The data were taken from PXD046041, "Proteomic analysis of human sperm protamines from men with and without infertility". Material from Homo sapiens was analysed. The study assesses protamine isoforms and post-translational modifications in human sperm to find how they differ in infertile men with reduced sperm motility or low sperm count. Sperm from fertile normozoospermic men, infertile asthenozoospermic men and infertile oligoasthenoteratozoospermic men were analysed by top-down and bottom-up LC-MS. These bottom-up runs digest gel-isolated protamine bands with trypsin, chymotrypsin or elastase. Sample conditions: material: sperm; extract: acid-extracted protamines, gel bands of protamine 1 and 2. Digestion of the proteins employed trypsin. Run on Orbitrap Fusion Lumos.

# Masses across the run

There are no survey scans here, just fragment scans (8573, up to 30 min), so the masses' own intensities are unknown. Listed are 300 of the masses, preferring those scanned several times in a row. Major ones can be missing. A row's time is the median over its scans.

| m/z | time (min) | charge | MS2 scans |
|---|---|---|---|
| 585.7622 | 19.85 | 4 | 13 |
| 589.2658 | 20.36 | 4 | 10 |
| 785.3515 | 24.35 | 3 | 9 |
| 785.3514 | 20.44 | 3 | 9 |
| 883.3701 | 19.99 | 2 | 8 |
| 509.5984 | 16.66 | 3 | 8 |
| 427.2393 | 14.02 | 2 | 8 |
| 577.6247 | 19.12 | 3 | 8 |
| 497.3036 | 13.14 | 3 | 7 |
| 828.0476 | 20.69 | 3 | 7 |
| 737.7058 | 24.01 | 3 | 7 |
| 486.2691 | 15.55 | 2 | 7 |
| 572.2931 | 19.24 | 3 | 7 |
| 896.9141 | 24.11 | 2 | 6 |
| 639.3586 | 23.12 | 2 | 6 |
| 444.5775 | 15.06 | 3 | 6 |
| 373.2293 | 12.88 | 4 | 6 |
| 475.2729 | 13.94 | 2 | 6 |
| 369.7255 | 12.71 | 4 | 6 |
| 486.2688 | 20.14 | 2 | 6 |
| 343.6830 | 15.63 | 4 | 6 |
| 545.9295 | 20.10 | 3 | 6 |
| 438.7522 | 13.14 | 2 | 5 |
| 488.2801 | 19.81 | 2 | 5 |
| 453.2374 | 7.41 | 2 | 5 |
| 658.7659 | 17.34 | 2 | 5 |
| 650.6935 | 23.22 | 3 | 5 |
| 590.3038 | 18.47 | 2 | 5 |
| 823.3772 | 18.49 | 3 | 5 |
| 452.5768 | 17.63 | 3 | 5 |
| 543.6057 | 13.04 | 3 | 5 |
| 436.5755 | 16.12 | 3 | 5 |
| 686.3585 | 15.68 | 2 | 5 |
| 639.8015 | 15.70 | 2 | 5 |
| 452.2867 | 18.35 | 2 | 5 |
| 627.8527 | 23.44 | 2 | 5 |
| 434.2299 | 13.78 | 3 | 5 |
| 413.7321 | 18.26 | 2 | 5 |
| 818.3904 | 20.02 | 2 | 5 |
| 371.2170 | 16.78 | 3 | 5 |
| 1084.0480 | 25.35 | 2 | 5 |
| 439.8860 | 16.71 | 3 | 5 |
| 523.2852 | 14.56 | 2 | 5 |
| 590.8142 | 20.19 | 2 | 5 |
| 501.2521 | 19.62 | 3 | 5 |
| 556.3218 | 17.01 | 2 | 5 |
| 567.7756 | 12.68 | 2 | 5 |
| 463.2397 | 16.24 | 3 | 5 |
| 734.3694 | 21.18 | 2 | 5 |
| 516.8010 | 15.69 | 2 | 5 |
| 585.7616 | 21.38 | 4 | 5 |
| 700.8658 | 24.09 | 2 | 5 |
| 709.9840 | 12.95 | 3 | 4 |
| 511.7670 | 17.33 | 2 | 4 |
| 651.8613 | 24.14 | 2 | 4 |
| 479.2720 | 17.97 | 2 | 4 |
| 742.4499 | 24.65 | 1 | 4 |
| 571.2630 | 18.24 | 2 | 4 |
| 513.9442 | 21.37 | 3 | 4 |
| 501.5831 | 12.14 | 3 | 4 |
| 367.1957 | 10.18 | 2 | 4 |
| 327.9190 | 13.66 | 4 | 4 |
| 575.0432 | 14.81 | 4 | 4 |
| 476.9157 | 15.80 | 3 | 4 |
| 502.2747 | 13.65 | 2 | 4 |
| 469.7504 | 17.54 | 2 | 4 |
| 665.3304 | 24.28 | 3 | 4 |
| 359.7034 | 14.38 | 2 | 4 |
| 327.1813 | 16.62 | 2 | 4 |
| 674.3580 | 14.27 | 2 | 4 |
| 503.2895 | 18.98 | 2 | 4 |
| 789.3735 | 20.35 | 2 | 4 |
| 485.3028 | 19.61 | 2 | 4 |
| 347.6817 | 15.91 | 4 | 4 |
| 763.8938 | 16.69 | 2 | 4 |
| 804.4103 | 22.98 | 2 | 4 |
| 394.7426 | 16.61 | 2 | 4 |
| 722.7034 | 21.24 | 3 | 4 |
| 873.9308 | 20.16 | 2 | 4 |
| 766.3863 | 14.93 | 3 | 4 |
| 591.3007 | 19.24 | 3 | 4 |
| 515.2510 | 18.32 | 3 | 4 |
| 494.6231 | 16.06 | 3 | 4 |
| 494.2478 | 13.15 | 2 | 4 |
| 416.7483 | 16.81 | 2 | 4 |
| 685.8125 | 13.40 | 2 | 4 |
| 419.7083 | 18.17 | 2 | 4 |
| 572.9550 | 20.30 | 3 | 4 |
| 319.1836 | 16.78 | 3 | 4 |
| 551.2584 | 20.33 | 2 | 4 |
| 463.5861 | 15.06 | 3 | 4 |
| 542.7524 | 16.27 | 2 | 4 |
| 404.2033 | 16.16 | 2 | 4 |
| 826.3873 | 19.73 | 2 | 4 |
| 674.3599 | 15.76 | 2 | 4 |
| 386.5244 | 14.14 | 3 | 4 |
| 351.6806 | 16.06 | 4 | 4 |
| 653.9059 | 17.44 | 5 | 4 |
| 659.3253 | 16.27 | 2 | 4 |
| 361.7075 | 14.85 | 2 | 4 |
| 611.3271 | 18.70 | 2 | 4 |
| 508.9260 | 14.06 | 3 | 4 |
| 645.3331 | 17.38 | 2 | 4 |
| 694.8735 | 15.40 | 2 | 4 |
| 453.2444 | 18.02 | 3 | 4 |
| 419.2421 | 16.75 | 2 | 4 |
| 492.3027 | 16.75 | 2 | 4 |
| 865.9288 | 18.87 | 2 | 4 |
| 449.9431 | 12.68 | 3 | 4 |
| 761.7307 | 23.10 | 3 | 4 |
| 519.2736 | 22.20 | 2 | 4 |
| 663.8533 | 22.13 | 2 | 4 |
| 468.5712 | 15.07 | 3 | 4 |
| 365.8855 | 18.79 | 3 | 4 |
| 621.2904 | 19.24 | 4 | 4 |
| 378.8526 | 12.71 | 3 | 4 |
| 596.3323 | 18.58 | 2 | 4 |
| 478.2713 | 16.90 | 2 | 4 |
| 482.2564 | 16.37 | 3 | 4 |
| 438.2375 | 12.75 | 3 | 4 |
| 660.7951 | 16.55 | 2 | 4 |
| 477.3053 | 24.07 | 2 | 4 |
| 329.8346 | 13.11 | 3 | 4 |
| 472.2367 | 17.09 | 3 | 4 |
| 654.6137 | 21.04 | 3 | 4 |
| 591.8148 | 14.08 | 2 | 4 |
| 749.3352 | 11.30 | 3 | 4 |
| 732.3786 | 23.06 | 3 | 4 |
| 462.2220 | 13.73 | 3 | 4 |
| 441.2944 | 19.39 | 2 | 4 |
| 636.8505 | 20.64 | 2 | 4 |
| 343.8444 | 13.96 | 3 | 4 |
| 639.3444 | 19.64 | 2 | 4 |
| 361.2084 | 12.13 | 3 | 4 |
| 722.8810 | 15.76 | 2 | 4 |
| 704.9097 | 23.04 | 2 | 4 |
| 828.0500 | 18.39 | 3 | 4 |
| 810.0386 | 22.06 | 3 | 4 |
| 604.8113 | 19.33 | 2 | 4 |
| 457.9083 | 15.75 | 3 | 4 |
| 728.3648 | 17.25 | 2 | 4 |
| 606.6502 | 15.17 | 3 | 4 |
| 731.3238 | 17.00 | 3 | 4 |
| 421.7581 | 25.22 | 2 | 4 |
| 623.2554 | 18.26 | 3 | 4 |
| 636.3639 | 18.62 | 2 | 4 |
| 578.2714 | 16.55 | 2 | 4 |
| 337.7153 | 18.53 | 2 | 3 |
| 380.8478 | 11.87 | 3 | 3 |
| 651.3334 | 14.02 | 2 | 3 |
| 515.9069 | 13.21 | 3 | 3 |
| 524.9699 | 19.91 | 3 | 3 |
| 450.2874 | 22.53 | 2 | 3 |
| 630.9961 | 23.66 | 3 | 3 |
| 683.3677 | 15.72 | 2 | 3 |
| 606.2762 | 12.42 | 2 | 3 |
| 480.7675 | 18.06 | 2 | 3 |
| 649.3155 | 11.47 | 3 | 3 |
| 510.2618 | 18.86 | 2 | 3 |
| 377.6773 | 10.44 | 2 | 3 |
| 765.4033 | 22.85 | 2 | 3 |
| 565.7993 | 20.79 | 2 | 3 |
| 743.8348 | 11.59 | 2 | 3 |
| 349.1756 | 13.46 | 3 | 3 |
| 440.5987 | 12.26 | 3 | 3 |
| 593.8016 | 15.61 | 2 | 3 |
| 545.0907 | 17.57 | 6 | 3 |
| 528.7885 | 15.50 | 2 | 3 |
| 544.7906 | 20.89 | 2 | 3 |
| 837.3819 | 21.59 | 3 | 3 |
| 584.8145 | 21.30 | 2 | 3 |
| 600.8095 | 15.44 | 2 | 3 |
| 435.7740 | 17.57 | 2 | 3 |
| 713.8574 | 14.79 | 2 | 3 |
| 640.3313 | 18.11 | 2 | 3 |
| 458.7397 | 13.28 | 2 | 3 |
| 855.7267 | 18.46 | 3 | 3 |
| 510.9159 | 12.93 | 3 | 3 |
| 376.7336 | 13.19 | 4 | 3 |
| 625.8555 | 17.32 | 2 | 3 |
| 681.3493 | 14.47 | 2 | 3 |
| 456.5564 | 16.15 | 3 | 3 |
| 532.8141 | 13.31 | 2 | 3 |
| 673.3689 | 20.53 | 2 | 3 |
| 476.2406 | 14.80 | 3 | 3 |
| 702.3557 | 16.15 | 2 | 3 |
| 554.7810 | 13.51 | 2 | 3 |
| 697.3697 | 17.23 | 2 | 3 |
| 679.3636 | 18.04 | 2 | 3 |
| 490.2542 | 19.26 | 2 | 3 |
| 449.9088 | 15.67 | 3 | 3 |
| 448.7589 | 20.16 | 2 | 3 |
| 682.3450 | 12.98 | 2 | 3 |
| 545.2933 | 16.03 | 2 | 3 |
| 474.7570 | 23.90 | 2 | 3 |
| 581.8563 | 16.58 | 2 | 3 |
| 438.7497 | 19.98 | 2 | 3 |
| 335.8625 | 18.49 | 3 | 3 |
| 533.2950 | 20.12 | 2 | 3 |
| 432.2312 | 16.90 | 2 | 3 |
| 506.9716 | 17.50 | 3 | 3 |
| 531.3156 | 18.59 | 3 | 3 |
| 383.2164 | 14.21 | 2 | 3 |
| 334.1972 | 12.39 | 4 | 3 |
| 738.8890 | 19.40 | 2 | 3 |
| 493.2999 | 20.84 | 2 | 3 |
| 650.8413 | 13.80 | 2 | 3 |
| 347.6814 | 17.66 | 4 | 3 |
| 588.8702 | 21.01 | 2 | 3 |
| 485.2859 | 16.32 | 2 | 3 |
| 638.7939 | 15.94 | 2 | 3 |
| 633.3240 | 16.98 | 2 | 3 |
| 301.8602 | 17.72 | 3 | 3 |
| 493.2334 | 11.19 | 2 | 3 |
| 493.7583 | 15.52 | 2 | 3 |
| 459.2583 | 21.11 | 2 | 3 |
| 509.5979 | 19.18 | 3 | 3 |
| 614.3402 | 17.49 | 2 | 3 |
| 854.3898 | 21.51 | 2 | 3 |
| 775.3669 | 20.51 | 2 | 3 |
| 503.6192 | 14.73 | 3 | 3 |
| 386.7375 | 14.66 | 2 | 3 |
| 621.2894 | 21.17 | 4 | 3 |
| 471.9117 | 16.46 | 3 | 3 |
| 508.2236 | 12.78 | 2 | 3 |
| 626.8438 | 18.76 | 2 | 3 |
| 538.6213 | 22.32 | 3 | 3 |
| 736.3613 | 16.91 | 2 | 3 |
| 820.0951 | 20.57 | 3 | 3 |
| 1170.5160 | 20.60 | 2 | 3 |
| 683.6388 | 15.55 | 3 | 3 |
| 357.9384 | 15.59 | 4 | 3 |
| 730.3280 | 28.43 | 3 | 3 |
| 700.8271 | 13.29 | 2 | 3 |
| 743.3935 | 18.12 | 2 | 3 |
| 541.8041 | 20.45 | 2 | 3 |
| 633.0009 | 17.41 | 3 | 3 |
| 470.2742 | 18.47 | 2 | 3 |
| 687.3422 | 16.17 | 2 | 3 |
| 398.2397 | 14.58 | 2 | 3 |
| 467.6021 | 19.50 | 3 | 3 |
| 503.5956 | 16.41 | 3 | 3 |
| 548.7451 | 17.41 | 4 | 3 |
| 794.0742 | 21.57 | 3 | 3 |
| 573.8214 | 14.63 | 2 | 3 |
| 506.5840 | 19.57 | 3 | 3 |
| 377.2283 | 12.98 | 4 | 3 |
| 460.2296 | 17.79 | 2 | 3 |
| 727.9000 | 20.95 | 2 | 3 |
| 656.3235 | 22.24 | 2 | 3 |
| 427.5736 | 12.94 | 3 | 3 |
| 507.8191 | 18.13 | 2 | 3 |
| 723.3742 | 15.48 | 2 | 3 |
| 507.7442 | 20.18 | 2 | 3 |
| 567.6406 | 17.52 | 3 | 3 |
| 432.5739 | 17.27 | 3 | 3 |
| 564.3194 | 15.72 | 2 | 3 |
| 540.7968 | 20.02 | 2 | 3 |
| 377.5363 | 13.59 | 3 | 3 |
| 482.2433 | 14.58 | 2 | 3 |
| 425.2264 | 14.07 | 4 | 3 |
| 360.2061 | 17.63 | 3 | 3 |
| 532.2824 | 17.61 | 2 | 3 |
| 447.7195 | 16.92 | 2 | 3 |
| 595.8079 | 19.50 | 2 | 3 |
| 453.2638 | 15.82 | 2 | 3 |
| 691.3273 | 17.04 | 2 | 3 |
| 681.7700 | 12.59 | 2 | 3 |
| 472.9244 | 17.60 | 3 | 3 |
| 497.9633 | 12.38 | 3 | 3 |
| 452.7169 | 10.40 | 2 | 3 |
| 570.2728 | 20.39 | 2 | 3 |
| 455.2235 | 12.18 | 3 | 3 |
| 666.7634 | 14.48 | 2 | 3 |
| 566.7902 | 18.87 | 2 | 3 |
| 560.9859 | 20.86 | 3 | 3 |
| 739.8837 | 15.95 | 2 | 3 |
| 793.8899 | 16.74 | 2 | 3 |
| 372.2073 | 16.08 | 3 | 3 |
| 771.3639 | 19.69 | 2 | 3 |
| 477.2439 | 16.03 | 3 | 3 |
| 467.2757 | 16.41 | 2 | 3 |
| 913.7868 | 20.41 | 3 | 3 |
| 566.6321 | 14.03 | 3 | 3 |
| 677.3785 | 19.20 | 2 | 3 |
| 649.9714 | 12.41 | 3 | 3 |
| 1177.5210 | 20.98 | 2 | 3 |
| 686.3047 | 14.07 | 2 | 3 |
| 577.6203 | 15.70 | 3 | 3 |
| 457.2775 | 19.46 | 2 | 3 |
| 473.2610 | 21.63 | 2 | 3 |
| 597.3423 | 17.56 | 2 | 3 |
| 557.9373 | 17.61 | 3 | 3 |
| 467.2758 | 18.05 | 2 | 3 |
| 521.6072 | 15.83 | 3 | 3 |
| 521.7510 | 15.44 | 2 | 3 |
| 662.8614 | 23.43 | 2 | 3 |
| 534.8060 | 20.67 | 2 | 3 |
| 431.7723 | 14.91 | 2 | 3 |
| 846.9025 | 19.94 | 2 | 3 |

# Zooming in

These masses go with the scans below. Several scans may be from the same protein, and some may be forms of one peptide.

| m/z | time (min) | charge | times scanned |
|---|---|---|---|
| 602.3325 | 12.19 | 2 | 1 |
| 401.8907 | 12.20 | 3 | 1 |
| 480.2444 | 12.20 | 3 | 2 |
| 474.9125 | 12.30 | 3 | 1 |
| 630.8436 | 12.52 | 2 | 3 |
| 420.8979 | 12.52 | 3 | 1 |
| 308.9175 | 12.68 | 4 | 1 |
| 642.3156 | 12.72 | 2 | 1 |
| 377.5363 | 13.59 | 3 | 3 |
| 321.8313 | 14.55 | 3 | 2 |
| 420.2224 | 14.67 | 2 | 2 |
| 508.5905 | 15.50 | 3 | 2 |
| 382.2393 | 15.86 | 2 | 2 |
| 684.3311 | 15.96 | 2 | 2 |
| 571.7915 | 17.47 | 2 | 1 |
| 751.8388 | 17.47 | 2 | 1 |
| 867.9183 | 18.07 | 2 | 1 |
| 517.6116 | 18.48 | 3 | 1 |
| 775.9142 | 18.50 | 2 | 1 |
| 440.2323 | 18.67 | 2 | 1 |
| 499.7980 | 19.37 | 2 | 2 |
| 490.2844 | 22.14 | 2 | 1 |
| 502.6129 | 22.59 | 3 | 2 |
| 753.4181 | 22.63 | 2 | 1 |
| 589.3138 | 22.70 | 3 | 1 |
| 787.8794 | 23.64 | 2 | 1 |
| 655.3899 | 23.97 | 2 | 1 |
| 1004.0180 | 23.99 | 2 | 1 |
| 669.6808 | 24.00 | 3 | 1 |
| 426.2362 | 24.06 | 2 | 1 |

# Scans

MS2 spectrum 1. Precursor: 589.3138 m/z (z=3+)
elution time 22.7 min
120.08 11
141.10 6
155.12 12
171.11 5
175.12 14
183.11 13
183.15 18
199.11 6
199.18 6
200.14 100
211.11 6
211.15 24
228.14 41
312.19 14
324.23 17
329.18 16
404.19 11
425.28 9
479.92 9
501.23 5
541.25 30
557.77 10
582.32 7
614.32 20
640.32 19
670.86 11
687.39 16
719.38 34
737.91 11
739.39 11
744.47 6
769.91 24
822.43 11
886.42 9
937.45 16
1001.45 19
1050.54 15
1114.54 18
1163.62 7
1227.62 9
Potential peptides:
  NITPLLLDM[Oxidation]VVHNDR, 99%
Assignments:
ion	m/z
internal-TP-CO	171.11
y1	175.12
internal-PL-CO	183.15
internal-TP	199.11
a2	200.14
b2-NH3	211.11
internal-PL	211.15
b2	228.14
internal-ITP	312.19
internal-PLL	324.23
b3	329.18
y3	404.19
internal-ITPL	425.28
y12 3+	479.92
y8 2+	501.23
y4	541.25
y9 2+	557.77
y10-CH4SO 2+	582.32
y10 2+	614.32
y5	640.32
y11 2+	670.86
y12-CH4SO 2+	687.39
y12 2+	719.38
y13-CH4SO 2+	737.91
y6	739.39
y13 2+	769.91
y7-CH4SO	822.43
y7	886.42
y8-CH4SO	937.45
y8	1001.45
y9-CH4SO	1050.54
y9	1114.54
y10-CH4SO	1163.62
y10	1227.62

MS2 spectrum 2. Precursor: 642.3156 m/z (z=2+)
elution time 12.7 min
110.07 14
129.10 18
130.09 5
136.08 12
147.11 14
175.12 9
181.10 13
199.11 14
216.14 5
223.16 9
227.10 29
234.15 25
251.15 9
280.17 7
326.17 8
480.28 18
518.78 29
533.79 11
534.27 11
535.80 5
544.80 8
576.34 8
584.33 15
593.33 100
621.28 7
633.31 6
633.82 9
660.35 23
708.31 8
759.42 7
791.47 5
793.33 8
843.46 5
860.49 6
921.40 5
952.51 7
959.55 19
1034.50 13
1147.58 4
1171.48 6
Potential peptides:
  PEVS[Phospho]SKGATISK, 95%
Assignments:
ion	m/z
y1-H2O	129.10
y1-NH3	130.09
y1	147.11
a2	199.11
y2-H2O	216.14
b2	227.10
y2	234.15
b3	326.17
y10-H3PO4 2+	480.28
y11-H3PO4 2+	544.80
y6	576.34
parent-H3PO4 2+	593.33
parent-H2O 2+	633.31
parent-H2O 2+ iso1	633.82
y8	791.47
y9-H3PO4	860.49
b10-H3PO4	952.51
y10-H3PO4	959.55

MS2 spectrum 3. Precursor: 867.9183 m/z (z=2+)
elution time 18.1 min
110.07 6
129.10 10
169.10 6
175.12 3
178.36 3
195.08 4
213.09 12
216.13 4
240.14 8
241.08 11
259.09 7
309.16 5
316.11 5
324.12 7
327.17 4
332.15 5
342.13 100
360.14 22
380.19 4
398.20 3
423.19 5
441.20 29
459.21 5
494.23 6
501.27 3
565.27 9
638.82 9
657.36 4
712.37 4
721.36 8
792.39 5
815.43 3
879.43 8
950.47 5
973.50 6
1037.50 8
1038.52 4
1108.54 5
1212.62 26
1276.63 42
Potential peptides:
  [Acetyl]-SETVPAASASAGVAAM[Oxidation]EK, 99%
Assignments:
ion	m/z
y1-H2O	129.10
internal-PA	169.10
internal-PAA	240.14
b2-H2O	241.08
b2	259.09
internal-PAAS	327.17
a3	332.15
b3-H2O	342.13
b3	360.14
internal-PAASA	398.20
y3	423.19
b4-H2O	441.20
b4	459.21
y4	494.23
y5-CH4SO	501.27
y5	565.27
y14 2+	638.82
y7-CH4SO	657.36
y7	721.36
y8	792.39
y9-CH4SO	815.43
y9	879.43
y10	950.47
y11-CH4SO	973.50
y11	1037.50
y12	1108.54
y14-CH4SO	1212.62
y14	1276.63

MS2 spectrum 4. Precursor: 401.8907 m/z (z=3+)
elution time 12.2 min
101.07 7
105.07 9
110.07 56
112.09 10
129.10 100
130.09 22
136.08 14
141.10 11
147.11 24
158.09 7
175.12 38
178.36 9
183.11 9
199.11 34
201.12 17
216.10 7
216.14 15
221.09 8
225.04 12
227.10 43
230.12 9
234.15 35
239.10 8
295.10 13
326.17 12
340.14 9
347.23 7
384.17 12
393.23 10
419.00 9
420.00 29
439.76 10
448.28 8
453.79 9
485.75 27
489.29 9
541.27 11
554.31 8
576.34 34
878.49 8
Against scan 2, the neutral mass is about 79.97 Da lighter. Recurring here: that scan's b2, b3, y1, y2 and y6.
Potential peptides:
  PEVSSKGATISK, 99%
Assignments:
ion	m/z
y1-H2O	129.10
y1-NH3	130.09
y1	147.11
a2	199.11
y2-H2O	216.14
b2	227.10
internal-GAT	230.12
y2	234.15
b3	326.17
y3	347.23
y9 2+	439.76
y4	448.28
y10 2+	489.29
y6	576.34
y9	878.49

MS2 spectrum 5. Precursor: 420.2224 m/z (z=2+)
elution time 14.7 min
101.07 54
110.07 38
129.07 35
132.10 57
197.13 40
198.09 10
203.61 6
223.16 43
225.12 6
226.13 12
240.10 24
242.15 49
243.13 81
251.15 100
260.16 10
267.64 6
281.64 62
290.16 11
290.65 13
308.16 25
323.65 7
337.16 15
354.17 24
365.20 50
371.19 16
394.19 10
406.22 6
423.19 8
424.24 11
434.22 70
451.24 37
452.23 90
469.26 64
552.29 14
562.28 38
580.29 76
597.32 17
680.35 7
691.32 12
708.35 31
Potential peptides:
  LEHQQGK, 55%
  LEQHQGK, 5%
The peaks leave doubt about the order of one residue pair.
Assignments for the first candidate:
ion	m/z
imm(Q)	101.07
imm(H)	110.07
b2-H2O	225.12
b2	243.13
y5-NH3 2+	290.65
y5-NH3	580.29
y5	597.32
y6-H2O	708.35

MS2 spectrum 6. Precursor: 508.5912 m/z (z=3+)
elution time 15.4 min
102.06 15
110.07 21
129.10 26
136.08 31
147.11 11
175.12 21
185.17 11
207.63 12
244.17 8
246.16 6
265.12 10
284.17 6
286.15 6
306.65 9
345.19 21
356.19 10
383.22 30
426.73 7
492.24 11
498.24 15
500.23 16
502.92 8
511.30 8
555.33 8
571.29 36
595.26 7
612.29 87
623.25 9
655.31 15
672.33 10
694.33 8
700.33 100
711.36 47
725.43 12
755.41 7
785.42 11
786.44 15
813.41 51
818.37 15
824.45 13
Potential peptides:
  RTSPEELVNDHAR, 99%
Assignments:
ion	m/z
imm(E)	102.06
imm(H)	110.07
y1	175.12
y2	246.16
b5 2+	286.15
y5 2+	306.65
b3	345.19
y6 2+	356.19
y3	383.22
y4	498.24
parent-NH3 3+	502.92
b5	571.29
y5-NH3	595.26
y5	612.29
y6-NH3	694.33
b6	700.33
y6	711.36
a7	785.42
b7	813.41
y7	824.45

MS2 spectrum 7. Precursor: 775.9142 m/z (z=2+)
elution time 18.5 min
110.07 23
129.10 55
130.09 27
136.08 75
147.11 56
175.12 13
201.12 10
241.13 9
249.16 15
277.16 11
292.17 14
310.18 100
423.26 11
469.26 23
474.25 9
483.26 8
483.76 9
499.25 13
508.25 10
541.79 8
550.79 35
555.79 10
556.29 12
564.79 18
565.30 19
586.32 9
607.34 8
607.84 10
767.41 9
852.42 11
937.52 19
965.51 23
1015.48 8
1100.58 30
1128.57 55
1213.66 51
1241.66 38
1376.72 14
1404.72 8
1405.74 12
Potential peptides:
  TRKESYSIYIYK, 90%
Assignments:
ion	m/z
y1-H2O	129.10
y1-NH3	130.09
imm(Y)	136.08
y1	147.11
internal-SI	201.12
b2-NH3	241.13
internal-IY-CO	249.16
internal-IY	277.16
y2-H2O	292.17
y2	310.18
y3	423.26
b8-H2O 2+	474.25
b8 2+	483.26
b8 2+ iso1	483.76
b9-H2O 2+	555.79
b9-H2O 2+ iso1	556.29
b9 2+	564.79
b9 2+ iso1	565.30
y4	586.32
parent-NH3 2+	767.41
b7	852.42
a8	937.52
b8	965.51
a9	1100.58
b9	1128.57
a10	1213.66
b10	1241.66
a11	1376.72
b11	1404.72

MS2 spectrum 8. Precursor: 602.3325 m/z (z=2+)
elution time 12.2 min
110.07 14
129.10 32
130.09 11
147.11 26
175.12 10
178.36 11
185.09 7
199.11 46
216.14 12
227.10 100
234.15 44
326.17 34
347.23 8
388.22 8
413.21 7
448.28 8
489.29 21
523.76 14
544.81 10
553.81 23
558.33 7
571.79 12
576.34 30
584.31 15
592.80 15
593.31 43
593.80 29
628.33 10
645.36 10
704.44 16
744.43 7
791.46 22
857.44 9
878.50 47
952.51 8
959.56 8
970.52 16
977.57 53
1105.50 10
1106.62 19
Same neutral mass as scan 4, at another charge and at about the same time. Shared peaks include scan 4's b3, y1, y2, y3, y4, y6, y9 and y10 2+.
Potential peptides:
  PEVSSKGATISK, 99%
Assignments:
ion	m/z
y1-H2O	129.10
y1-NH3	130.09
y1	147.11
a2	199.11
y2-H2O	216.14
b2	227.10
y2	234.15
b3	326.17
y3	347.23
b4	413.21
y4	448.28
y10 2+	489.29
y11-H2O 2+	544.81
y11 2+	553.81
y6-H2O	558.33
y6	576.34
b6	628.33
y7	704.44
y8	791.46
b9	857.44
y9	878.50
b10-H2O	952.51
y10-H2O	959.56
b10	970.52
y10	977.57
y11	1106.62

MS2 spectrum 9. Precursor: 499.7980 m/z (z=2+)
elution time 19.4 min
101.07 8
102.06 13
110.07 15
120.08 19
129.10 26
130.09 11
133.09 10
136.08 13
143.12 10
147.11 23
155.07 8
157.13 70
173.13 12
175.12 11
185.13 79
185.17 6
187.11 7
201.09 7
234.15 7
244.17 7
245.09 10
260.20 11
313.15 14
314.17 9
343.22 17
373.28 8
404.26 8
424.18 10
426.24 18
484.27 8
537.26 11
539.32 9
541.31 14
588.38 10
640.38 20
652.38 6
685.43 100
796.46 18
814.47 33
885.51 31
Potential peptides:
  LAEPSQLLK, 99%
Assignments:
ion	m/z
imm(Q)	101.07
imm(E)	102.06
y1-H2O	129.10
y1-NH3	130.09
y1	147.11
a2	157.13
b2	185.13
internal-AE	201.09
y2	260.20
internal-PSQ	313.15
b3	314.17
y6 2+	343.22
y3	373.28
internal-PSQL	426.24
internal-PSQLL	539.32
y5	588.38
y6	685.43
y7-H2O	796.46
y7	814.47
y8	885.51

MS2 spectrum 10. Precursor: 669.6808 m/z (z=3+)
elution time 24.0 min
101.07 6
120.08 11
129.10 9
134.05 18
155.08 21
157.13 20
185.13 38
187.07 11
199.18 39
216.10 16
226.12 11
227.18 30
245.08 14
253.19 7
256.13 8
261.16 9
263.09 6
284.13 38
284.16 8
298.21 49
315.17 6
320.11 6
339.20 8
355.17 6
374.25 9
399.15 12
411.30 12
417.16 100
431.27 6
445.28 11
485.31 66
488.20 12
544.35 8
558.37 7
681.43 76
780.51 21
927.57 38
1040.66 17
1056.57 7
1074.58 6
Potential peptides:
  LLSTLFNTTTISQVAPGED, 90%
Assignments:
ion	m/z
imm(Q)	101.07
imm(F)	120.08
y1	134.05
a2	199.18
internal-APG	226.12
b2	227.18
y2-H2O	245.08
y2	263.09
internal-PGE	284.13
internal-SQV	315.17
y3	320.11
internal-APGE	355.17
y4-H2O	399.15
y4	417.16
y5	488.20
b10-H2O	1074.58

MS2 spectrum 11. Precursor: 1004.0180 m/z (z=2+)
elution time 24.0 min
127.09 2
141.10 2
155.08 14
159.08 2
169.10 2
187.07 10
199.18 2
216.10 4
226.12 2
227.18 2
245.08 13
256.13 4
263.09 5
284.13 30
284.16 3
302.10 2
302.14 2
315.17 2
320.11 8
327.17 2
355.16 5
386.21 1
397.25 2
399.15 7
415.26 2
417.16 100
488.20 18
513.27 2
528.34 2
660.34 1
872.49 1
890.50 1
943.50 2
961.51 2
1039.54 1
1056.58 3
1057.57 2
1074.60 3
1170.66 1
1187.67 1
The same neutral mass as scan 10, in a different charge state and at about the same time. Recurring here: scan 10's b2, y2, y3, y4 and y5.
Potential peptides:
  LLSTLFNTTTISQVAPGED, 90%
Assignments:
ion	m/z
internal-PG-CO	127.09
internal-AP-CO	141.10
internal-PG	155.08
internal-GE-CO	159.08
internal-AP	169.10
internal-GE	187.07
a2	199.18
internal-NT	216.10
internal-APG	226.12
b2	227.18
y2-H2O	245.08
y2	263.09
internal-PGE	284.13
y3-H2O	302.10
internal-SQV	315.17
y3	320.11
internal-APGE	355.16
internal-SQVA	386.21
b4-H2O	397.25
y4-H2O	399.15
b4	415.26
y4	417.16
y5	488.20
b5	528.34
b8-H2O	872.49
b8	890.50
b10-H2O	1074.60
b11-H2O	1187.67

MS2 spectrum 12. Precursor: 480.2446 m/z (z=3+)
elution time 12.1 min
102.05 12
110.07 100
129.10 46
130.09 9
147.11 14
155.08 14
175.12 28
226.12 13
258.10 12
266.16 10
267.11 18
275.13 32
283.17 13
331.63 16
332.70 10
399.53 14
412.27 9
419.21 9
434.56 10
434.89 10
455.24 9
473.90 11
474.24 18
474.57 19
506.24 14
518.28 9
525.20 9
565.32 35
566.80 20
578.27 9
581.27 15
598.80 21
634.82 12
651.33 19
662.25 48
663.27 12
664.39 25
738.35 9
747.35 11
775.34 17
Potential peptides:
  HHEEEIVH[Oxidation]HKK, 70%
  HHEEEIVHH[Oxidation]KK, 5%
Too few site-determining ions to place the modification firmly.
Assignments for the first candidate:
ion	m/z
imm(E)	102.05
imm(H)	110.07
y1-H2O	129.10
y1-NH3	130.09
y1	147.11
internal-HK	266.16
b4 2+	267.11
b2	275.13
y4 2+	283.17
b5 2+	331.63
y5 2+	332.70
y3	412.27
internal-H[Oxidation]HK	419.21
parent-H2O 3+	474.24
parent-NH3 3+	474.57
y8 2+	518.28
internal-HEEE	525.20
y4	565.32
y10 2+	651.33
b5	662.25
y5	664.39
a6	747.35
b6	775.34

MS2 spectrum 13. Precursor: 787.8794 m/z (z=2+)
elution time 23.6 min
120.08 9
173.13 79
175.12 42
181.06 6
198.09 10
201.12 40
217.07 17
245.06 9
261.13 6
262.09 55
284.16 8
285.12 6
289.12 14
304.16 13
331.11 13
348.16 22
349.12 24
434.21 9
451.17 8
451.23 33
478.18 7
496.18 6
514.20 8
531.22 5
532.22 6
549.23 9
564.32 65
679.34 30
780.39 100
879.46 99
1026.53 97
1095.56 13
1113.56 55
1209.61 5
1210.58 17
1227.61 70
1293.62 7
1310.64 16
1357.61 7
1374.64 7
Potential peptides:
  SIM[Oxidation]NSFVTDIFER, 99%
Assignments:
ion	m/z
imm(F)	120.08
a2	173.13
y1	175.12
b2	201.12
internal-IM[Oxidation]	261.13
internal-M[Oxidation]N	262.09
b3-CH4SO	284.16
y2	304.16
internal-M[Oxidation]NS-H2O	331.11
b3	348.16
internal-M[Oxidation]NS	349.12
y3-NH3	434.21
y3	451.23
b5-H2O	531.22
b5	549.23
y4	564.32
y5	679.34
y6	780.39
y7	879.46
y8	1026.53
y9-H2O	1095.56
y9	1113.56
y10-H2O	1209.61
y10-NH3	1210.58
y10	1227.61
y11-CH4SO	1310.64
y11-NH3	1357.61
y11	1374.64

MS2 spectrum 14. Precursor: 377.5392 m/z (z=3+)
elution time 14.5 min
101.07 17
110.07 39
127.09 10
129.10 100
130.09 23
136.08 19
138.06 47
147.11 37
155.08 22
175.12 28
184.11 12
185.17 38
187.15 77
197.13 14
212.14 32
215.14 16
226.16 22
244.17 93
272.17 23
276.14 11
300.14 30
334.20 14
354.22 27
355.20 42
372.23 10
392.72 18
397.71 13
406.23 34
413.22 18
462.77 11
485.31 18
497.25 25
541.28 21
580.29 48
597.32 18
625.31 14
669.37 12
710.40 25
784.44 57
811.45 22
Potential peptides:
  AM[Oxidation]KPW[Oxidation]IQPK, 70%
Assignments:
ion	m/z
imm(Q)	101.07
y1-H2O	129.10
y1-NH3	130.09
y1	147.11
b2-CH4SO	155.08
y2-H2O	226.16
y2	244.17
y3-H2O	354.22
y3-NH3	355.20
y3	372.23
y6 2+	392.72
internal-PW[Oxidation]I	413.22
y4	485.31
internal-PW[Oxidation]IQ	541.28
y6	784.44

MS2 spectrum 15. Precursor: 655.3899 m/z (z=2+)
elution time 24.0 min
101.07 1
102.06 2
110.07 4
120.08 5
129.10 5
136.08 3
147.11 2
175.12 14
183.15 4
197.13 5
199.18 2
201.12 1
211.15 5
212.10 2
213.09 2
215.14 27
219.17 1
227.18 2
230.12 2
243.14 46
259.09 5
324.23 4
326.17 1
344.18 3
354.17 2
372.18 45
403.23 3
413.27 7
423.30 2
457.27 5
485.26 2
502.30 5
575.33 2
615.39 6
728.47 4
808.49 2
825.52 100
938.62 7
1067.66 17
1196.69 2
Potential peptides:
  LEEIPLLVLDR, 99%
Assignments:
ion	m/z
imm(E)	102.06
y1	175.12
internal-IP-CO	183.15
internal-LL-CO	199.18
internal-IP	211.15
a2	215.14
internal-LL	227.18
b2	243.14
internal-EE	259.09
internal-IPL	324.23
a3	344.18
b3-H2O	354.17
b3	372.18
y3	403.23
y7 2+	413.27
internal-PLLV	423.30
a4	457.27
b4	485.26
y4	502.30
y5	615.39
y6	728.47
b7	808.49
y7	825.52
y8	938.62
y9	1067.66
y10	1196.69

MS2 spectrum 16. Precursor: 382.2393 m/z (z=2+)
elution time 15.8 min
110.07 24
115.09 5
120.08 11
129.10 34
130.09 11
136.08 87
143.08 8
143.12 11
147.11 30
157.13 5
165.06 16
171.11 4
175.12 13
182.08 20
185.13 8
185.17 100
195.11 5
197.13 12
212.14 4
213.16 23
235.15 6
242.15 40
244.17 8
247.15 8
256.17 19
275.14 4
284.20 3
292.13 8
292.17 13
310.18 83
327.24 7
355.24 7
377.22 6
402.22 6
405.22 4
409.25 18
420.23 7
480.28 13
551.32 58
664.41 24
Potential peptides:
  VLAAVYK, 95%
Assignments:
ion	m/z
internal-AA-CO	115.09
y1-H2O	129.10
y1-NH3	130.09
imm(Y)	136.08
internal-AA	143.08
internal-AV-CO	143.12
y1	147.11
internal-LA-CO	157.13
internal-AV	171.11
internal-LA	185.13
a2	185.17
b2	213.16
internal-AAV	242.15
internal-LAA	256.17
b3	284.20
y2-H2O	292.17
y2	310.18
a4	327.24
b4	355.24
internal-AAVY	405.22
y3	409.25
y4	480.28
y5	551.32
y6	664.41

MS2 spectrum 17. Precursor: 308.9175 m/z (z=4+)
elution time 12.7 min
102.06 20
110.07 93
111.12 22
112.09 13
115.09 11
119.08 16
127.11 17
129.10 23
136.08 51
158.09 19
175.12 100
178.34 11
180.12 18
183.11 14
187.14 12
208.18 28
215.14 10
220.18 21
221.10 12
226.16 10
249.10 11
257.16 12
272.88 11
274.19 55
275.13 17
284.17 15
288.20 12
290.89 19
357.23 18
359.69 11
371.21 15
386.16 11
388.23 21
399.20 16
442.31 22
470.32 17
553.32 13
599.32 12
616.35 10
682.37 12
Potential peptides:
  LTQHHEVNVR, 99%
Assignments:
ion	m/z
imm(E)	102.06
imm(H)	110.07
imm(R-NH3)	112.09
y1-NH3	158.09
y1	175.12
a2	187.14
b2	215.14
y2-NH3	257.16
y2	274.19
internal-HH	275.13
y3-NH3	371.21
y3	388.23
y5	616.35

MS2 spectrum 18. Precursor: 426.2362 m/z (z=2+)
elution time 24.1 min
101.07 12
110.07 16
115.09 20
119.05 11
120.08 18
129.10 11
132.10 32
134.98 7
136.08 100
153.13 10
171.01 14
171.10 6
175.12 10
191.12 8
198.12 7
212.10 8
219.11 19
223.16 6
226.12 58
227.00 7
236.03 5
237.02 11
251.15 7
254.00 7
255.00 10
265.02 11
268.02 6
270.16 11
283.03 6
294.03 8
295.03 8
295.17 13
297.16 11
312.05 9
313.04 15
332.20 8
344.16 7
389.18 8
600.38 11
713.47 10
Potential peptides:
  FALPQYL, 90%
Assignments:
ion	m/z
imm(Q)	101.07
imm(F)	120.08
y1	132.10
imm(Y)	136.08
a2	191.12
b2	219.11
y2	295.17
b3	332.20
internal-PQY	389.18

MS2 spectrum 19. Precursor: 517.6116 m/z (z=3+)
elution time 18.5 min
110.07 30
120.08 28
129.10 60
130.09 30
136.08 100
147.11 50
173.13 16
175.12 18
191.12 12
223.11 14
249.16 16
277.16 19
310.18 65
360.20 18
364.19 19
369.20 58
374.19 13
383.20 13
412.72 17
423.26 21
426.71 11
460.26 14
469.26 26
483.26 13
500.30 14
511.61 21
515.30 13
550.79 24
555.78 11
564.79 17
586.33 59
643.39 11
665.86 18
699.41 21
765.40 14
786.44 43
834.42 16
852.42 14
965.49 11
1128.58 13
Same neutral mass as scan 7, in a different charge state and at about the same time. The peaks in common include that scan's b7, b8 2+, b9, b9 2+, y1, y2, y3 and y4.
Potential peptides:
  TRKESYSIYIYK, 99%
Assignments:
ion	m/z
y1-H2O	129.10
y1-NH3	130.09
imm(Y)	136.08
y1	147.11
internal-IY	277.16
y2	310.18
internal-YSI	364.19
b6-H2O 2+	374.19
b6 2+	383.20
y3	423.26
b7 2+	426.71
b8 2+	483.26
parent-H2O 3+	511.61
b4	515.30
b9-H2O 2+	555.78
b9 2+	564.79
y4	586.33
y5	699.41
b6	765.40
y6	786.44
b7-H2O	834.42
b7	852.42
b9	1128.58

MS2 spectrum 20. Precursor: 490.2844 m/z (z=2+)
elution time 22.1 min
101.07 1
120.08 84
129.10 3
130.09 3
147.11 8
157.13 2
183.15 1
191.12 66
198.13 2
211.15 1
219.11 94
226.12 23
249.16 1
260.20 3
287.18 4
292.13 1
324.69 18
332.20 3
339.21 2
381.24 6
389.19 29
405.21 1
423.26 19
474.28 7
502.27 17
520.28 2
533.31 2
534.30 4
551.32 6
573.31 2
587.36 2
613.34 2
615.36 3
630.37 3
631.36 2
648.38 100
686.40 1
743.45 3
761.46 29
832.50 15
Compared with scan 18, the neutral mass is about 128.10 Da heavier. Recurring here: scan 18's b2 and b3. Shifted by that mass: that scan's y1 to 260.20 (y2 here), y2 to 423.26 (y3 here).
Potential peptides:
  FALPQYLK, 99%
Assignments:
ion	m/z
imm(Q)	101.07
imm(F)	120.08
y1-H2O	129.10
y1-NH3	130.09
y1	147.11
internal-LP-CO	183.15
a2	191.12
internal-PQ-CO	198.13
internal-LP	211.15
b2	219.11
internal-PQ	226.12
y2	260.20
internal-QY	292.13
y5 2+	324.69
b3	332.20
internal-LPQ	339.21
y6 2+	381.24
internal-PQY	389.19
y3	423.26
internal-LPQY	502.27
y4-H2O	533.31
y4-NH3	534.30
y4	551.32
y5	648.38
y6	761.46
y7	832.50

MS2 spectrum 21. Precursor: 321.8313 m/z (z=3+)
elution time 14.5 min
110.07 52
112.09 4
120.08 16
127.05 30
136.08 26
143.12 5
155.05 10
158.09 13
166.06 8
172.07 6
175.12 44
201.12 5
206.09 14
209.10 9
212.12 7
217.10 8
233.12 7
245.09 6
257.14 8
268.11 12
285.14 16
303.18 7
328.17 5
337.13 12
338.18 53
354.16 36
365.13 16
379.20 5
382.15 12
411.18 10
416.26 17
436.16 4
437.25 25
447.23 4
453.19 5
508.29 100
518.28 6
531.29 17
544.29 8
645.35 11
Potential peptides:
  GNFHAVYR, 99%
Assignments:
ion	m/z
imm(H)	110.07
imm(R-NH3)	112.09
imm(F)	120.08
imm(Y)	136.08
b2-NH3	155.05
y1-NH3	158.09
b2	172.07
y1	175.12
internal-HA	209.10
internal-FH-CO	257.14
internal-FH	285.14
y2	338.18
y3	437.25
y4	508.29
y5	645.35

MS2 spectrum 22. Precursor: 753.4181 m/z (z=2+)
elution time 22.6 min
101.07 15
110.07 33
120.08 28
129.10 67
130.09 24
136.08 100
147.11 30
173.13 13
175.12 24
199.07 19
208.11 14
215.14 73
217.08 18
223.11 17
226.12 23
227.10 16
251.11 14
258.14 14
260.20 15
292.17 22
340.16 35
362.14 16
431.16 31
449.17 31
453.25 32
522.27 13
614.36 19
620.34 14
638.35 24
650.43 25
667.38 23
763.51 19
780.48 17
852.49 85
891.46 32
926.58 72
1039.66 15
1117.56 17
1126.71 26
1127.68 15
Potential peptides:
  ESYSIYIYKVLK, 99%
Assignments:
ion	m/z
y1-H2O	129.10
y1-NH3	130.09
imm(Y)	136.08
y1	147.11
b2-H2O	199.07
b2	217.08
y2	260.20
b3-H2O	362.14
b4-H2O	449.17
y5	650.43
y6	763.51
y7	926.58
y8	1039.66

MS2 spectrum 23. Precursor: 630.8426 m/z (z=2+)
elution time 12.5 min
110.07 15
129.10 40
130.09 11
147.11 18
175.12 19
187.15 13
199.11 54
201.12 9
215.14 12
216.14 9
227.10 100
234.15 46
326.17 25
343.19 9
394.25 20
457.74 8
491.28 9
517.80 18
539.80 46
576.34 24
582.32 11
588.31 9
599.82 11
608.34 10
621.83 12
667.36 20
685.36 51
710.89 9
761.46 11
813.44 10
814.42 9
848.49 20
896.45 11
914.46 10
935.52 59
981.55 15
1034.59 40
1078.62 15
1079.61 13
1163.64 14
Against scan 8, the neutral mass is about 57.02 Da heavier. Recurring here: scan 8's b2, b3, y1, y2 and y6. Moved by the same mass: scan 8's b6 to 685.36, b9 to 914.46, y7 to 761.46, y8 to 848.49, y9 to 935.52.
Potential peptides:
  PEVSSK[Carbamidomethyl]GATISK, 75%
Assignments:
ion	m/z
y1-H2O	129.10
y1-NH3	130.09
y1	147.11
internal-TI-CO	187.15
a2	199.11
internal-IS	201.12
internal-TI	215.14
y2-H2O	216.14
b2	227.10
y2	234.15
b3	326.17
b9 2+	457.74
y10 2+	517.80
y6	576.34
y11 2+	582.32
parent-H2O 2+	621.83
b6	685.36
y7	761.46
y8	848.49
b9-H2O	896.45
b9	914.46
y9	935.52
y10	1034.59
y11	1163.64

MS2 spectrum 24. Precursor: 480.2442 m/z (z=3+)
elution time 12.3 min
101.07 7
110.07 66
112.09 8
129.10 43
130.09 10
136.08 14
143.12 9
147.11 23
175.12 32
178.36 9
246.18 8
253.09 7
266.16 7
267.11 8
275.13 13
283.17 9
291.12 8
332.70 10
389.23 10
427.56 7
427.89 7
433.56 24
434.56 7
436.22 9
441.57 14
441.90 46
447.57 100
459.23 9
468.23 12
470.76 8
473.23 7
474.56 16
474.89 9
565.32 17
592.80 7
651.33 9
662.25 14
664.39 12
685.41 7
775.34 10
Potential peptides:
  HHEEEIVH[Oxidation]HKK, 35%
  HHEEEIVHH[Oxidation]KK, 35%
Too few site-determining ions to place the modification firmly.
Assignments for the first candidate:
ion	m/z
imm(H)	110.07
y1-H2O	129.10
y1-NH3	130.09
y1	147.11
b4 2+	267.11
b2	275.13
y4 2+	283.17
y5 2+	332.70
y6 2+	389.23
y10 3+	434.56
parent-NH3 3+	474.56
y4	565.32
y10 2+	651.33
b5	662.25
y5	664.39
b6	775.34

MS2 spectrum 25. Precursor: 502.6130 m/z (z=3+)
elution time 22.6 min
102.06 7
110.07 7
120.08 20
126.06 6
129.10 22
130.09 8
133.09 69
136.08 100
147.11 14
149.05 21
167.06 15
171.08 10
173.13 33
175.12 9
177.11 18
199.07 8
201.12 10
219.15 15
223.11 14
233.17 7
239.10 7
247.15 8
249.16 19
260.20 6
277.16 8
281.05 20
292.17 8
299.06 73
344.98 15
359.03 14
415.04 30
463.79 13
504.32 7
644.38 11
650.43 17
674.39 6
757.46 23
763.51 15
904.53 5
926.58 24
The same neutral mass as scan 22, in a different charge state and at about the same time. The peaks in common include that scan's y1, y2, y5, y6 and y7.
Potential peptides:
  ESYSIYIYKVLK, 90%
Assignments:
ion	m/z
a1	102.06
y1-H2O	129.10
y1-NH3	130.09
imm(Y)	136.08
y1	147.11
b2-H2O	199.07
y2	260.20
y7 2+	463.79
internal-IYKV	504.32
y5	650.43
y6	763.51
y7	926.58

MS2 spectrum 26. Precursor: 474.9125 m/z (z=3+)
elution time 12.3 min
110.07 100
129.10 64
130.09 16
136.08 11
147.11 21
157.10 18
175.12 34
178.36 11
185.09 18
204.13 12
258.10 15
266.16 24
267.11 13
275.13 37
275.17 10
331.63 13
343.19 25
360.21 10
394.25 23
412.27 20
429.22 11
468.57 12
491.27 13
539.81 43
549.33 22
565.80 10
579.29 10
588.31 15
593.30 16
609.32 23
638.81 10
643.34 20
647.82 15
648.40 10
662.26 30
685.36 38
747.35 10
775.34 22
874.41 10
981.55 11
Potential peptides:
  HHEEEIVHHKK, 99%
Assignments:
ion	m/z
imm(H)	110.07
y1-H2O	129.10
y1-NH3	130.09
y1	147.11
b4-H2O 2+	258.10
internal-HK	266.16
b4 2+	267.11
b2	275.13
y4 2+	275.17
b5 2+	331.63
y3	412.27
y4	549.33
y9-H2O 2+	565.80
b10 2+	638.81
y10 2+	643.34
y5	648.40
b5	662.26
b6	775.34
b7	874.41

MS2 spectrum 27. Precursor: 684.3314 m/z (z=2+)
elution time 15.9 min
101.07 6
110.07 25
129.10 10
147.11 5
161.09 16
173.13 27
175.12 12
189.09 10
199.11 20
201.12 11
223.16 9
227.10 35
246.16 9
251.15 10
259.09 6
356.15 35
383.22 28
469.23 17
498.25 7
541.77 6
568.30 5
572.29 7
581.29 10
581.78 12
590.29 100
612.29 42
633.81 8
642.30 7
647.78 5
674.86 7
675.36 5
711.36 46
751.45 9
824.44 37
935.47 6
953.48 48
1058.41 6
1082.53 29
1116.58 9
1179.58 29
Against scan 6, this peptide measures about 156.10 Da lighter. Recurring here: scan 6's y1, y2, y3, y4, y5, y6 and y7. Shifted by that mass: scan 6's b3 to 189.09 (b2 here).
Potential peptides:
  TSPEELVNDHAR, 99%
Assignments:
ion	m/z
imm(H)	110.07
a2	161.09
y1	175.12
b2	189.09
internal-PE-CO	199.11
internal-PE	227.10
y2	246.16
internal-EE	259.09
internal-PEE	356.15
y3	383.22
internal-PEEL	469.23
y4	498.25
y9 2+	541.77
internal-PEELV	568.30
y10-H2O 2+	581.29
y10-NH3 2+	581.78
y10 2+	590.29
y5	612.29
y11 2+	633.81
y6	711.36
y7	824.44
y8-H2O	935.47
y8	953.48
y9	1082.53
y10	1179.58

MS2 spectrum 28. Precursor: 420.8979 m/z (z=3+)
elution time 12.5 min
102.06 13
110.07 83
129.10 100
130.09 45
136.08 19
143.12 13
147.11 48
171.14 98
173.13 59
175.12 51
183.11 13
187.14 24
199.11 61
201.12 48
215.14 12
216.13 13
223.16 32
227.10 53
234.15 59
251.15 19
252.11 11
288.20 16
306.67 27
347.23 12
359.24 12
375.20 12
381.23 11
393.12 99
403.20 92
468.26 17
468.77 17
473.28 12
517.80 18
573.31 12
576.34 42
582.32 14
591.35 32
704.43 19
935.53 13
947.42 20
Relative to scan 8, this peptide measures about 57.02 Da heavier. The peaks in common include that scan's b2, y1, y2, y3 and y6. Shifted by that mass, divided by the ion's charge: scan 8's y9 to 935.53, y10 2+ to 517.80, y11 2+ to 582.32.
Potential peptides:
  PEVSSK[Carbamidomethyl]GATISK, 70%
Assignments:
ion	m/z
imm(E)	102.06
y1-H2O	129.10
y1-NH3	130.09
y1	147.11
a2	199.11
y2-H2O	216.13
b2	227.10
y2	234.15
y3	347.23
y7 2+	381.23
y9 2+	468.26
y9 2+ iso1	468.77
y10 2+	517.80
y11-H2O 2+	573.31
y6	576.34
y11 2+	582.32
y9	935.53

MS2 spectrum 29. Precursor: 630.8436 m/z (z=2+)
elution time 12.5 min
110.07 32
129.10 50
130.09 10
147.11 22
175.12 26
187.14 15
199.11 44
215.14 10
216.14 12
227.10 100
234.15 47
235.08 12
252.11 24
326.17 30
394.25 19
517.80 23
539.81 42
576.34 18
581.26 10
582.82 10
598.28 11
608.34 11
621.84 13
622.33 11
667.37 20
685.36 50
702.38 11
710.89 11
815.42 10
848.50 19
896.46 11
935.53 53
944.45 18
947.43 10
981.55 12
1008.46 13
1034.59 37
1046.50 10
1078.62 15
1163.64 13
Compared with scan 8, the neutral mass is about 57.02 Da heavier. Recurring here: that scan's b2, b3, y1, y2 and y6. Moved by the same mass, divided by the ion's charge: that scan's b6 to 685.36, y8 to 848.50, y9 to 935.53, y10 to 1034.59, y10 2+ to 517.80.
Potential peptides:
  PEVSSK[Carbamidomethyl]GATISK, 70%
Assignments:
ion	m/z
y1-H2O	129.10
y1-NH3	130.09
y1	147.11
internal-TI-CO	187.14
a2	199.11
internal-TI	215.14
y2-H2O	216.14
b2	227.10
y2	234.15
b3	326.17
y10 2+	517.80
y6	576.34
parent-H2O 2+	621.84
parent-NH3 2+	622.33
b6	685.36
y8	848.50
b9-H2O	896.46
y9	935.53
y10	1034.59
y11	1163.64

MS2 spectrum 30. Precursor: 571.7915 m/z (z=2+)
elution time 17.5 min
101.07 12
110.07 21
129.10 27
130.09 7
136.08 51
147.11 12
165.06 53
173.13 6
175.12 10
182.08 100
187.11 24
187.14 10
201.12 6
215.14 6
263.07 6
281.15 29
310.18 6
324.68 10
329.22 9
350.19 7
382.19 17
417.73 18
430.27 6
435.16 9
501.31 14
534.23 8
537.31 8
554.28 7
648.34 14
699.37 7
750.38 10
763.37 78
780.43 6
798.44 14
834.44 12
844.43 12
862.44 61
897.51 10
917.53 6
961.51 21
Potential peptides:
  KTVTAM[Oxidation]DVVY, 99%
Assignments:
ion	m/z
imm(Y)	136.08
internal-TV-CO	173.13
y1	182.08
internal-TV	201.12
internal-M[Oxidation]D	263.07
y2	281.15
b6 2+	324.68
b3	329.22
b7 2+	382.19
b4	430.27
internal-TAM[Oxidation]D	435.16
b5	501.31
b6	648.34
b7-CH4SO	699.37
b7	763.37
b8-CH4SO	798.44
a8	834.44
b8-H2O	844.43
b8	862.44
b9-CH4SO	897.51
b9	961.51

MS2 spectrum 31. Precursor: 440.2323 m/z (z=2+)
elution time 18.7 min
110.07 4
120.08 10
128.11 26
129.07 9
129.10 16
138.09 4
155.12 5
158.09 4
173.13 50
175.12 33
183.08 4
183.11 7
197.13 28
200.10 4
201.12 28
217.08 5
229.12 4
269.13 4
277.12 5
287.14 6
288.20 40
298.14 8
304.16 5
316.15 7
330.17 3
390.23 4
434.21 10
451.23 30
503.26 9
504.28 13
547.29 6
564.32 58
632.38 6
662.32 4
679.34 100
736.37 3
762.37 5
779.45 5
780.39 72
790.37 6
Relative to scan 13, the neutral mass is about 695.29 Da lighter. The peaks in common include scan 13's y1, y2, y3, y4, y5 and y6.
Potential peptides:
  VTDIFER, 99%
Assignments:
ion	m/z
imm(F)	120.08
y1-NH3	158.09
a2	173.13
y1	175.12
b2-H2O	183.11
b2	201.12
internal-TD	217.08
internal-DI	229.12
internal-FE	277.12
y2-NH3	287.14
b3-H2O	298.14
y2	304.16
b3	316.15
internal-TDI	330.17
y3-NH3	434.21
y3	451.23
y4-NH3	547.29
y4	564.32
y5-NH3	662.32
y5	679.34
y6	780.39

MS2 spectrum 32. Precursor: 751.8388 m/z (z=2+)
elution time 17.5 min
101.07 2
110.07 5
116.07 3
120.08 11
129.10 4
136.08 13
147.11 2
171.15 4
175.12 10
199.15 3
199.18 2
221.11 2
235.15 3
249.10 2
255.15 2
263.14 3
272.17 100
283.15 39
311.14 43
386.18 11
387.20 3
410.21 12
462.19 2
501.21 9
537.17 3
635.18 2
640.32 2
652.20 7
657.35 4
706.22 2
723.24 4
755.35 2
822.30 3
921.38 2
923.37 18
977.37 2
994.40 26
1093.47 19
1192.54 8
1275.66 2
Potential peptides:
  FYVVAC[Trioxidation]DNRDPR, 90%
Assignments:
ion	m/z
imm(F)	120.08
imm(Y)	136.08
internal-VV-CO	171.15
y1	175.12
internal-VV	199.15
internal-YV-CO	235.15
y2-NH3	255.15
internal-YV	263.14
y2	272.17
a2	283.15
b2	311.14
internal-DNR	386.18
y3	387.20
b3	410.21
y7 2+	462.19
internal-DNRD	501.21
internal-C[Trioxidation]DNR	537.17
y5-NH3	640.32
y5	657.35
y6-NH3	755.35
y7	923.37
y8	994.40
y9	1093.47
y10	1192.54

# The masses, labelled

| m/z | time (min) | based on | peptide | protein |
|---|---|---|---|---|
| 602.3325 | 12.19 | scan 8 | PEVSSKGATISK | H2BC1 |
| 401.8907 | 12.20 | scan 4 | PEVSSKGATISK | H2BC1 |
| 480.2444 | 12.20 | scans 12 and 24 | HHEEEIVH[Oxidation]HKK (uncertain) | ATP5IF1, if the peptide is right |
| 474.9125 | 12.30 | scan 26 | HHEEEIVHHKK | ATP5IF1 |
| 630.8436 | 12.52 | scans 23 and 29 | PEVSSK[Carbamidomethyl]GATISK (uncertain) | H2BC1, if the peptide is right |
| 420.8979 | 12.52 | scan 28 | PEVSSK[Carbamidomethyl]GATISK (uncertain) | H2BC1, if the peptide is right |
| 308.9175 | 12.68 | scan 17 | LTQHHEVNVR | H1-6 |
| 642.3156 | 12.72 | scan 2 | PEVS[Phospho]SKGATISK | H2BC1 |
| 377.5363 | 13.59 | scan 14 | AM[Oxidation]KPW[Oxidation]IQPK (uncertain) | CSN1S2 of Bos taurus, a contaminant, if the peptide is right |
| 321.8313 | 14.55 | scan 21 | GNFHAVYR | S100A8 |
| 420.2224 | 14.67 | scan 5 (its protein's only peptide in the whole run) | LEHQQGK (uncertain) | XAF1, if the peptide is right (rests on one peptide) |
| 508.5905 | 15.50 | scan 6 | RTSPEELVNDHAR | SPANXC (or a close relative) |
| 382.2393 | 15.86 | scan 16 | VLAAVYK | ALDOA (or a close relative) |
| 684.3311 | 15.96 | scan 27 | TSPEELVNDHAR | SPANXC (or a close relative) |
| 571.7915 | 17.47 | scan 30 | KTVTAM[Oxidation]DVVY | H4C1 |
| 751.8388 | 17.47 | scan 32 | FYVVAC[Trioxidation]DNRDPR | RNASE3 |
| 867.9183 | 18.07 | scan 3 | [Acetyl]-SETVPAASASAGVAAM[Oxidation]EK | H1-6 |
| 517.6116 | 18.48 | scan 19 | TRKESYSIYIYK | H2BC1 |
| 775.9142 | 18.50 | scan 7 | TRKESYSIYIYK | H2BC1 |
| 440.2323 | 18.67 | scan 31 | VTDIFER | H2BC1 |
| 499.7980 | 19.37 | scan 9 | LAEPSQLLK | JUP |
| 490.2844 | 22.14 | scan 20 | FALPQYLK | CSN1S2 of Bos taurus, a contaminant |
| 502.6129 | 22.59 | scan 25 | ESYSIYIYKVLK | H2BC1 |
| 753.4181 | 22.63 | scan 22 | ESYSIYIYKVLK | H2BC1 |
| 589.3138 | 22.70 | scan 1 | NITPLLLDM[Oxidation]VVHNDR | H2AB1 (or a close relative) |
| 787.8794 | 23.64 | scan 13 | SIM[Oxidation]NSFVTDIFER | H2BC1 |
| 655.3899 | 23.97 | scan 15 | LEEIPLLVLDR | C1orf202 |
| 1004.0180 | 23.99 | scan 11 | LLSTLFNTTTISQVAPGED | H2AB1 (or a close relative) |
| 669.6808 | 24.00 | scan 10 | LLSTLFNTTTISQVAPGED | H2AB1 (or a close relative) |
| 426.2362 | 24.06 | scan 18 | FALPQYL | CSN1S2 of Bos taurus, a contaminant |

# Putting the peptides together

- Scans 1, 10 and 11: 2 peptides of Histone H2A-Bbd type 1 (H2AB1, P0C5Y9). These scans cover residues 82-115 of its 115 residues. Each could also come from a close relative.
- Scans 2, 4, 7, 8, 13, 19, 22, 25 and 31: 5 peptides of Histone H2B type 1-A (H2BC1, Q96A08). These scans cover residues 2-13, 34-48 and 62-74 of its 127 residues. Scans 23, 28 and 29 may belong here too.
- Scans 3 and 17: 2 peptides of Histone H1t (H1-6, P22492). These scans cover residues 2-19 and 192-201 of its 207 residues.
- Scans 6 and 27: 2 peptides of Sperm protein associated with the nucleus on the X chromosome C (SPANXC, Q9NY87). These scans cover residues 61-73 of its 97 residues. Each could also come from a close relative.
- Scans 18 and 20: 2 peptides of Alpha-S2-casein (CSN1S2, P02663, Bos taurus), a common contaminant. These scans cover residues 189-196 of its 222 residues. Scan 14 may belong here too.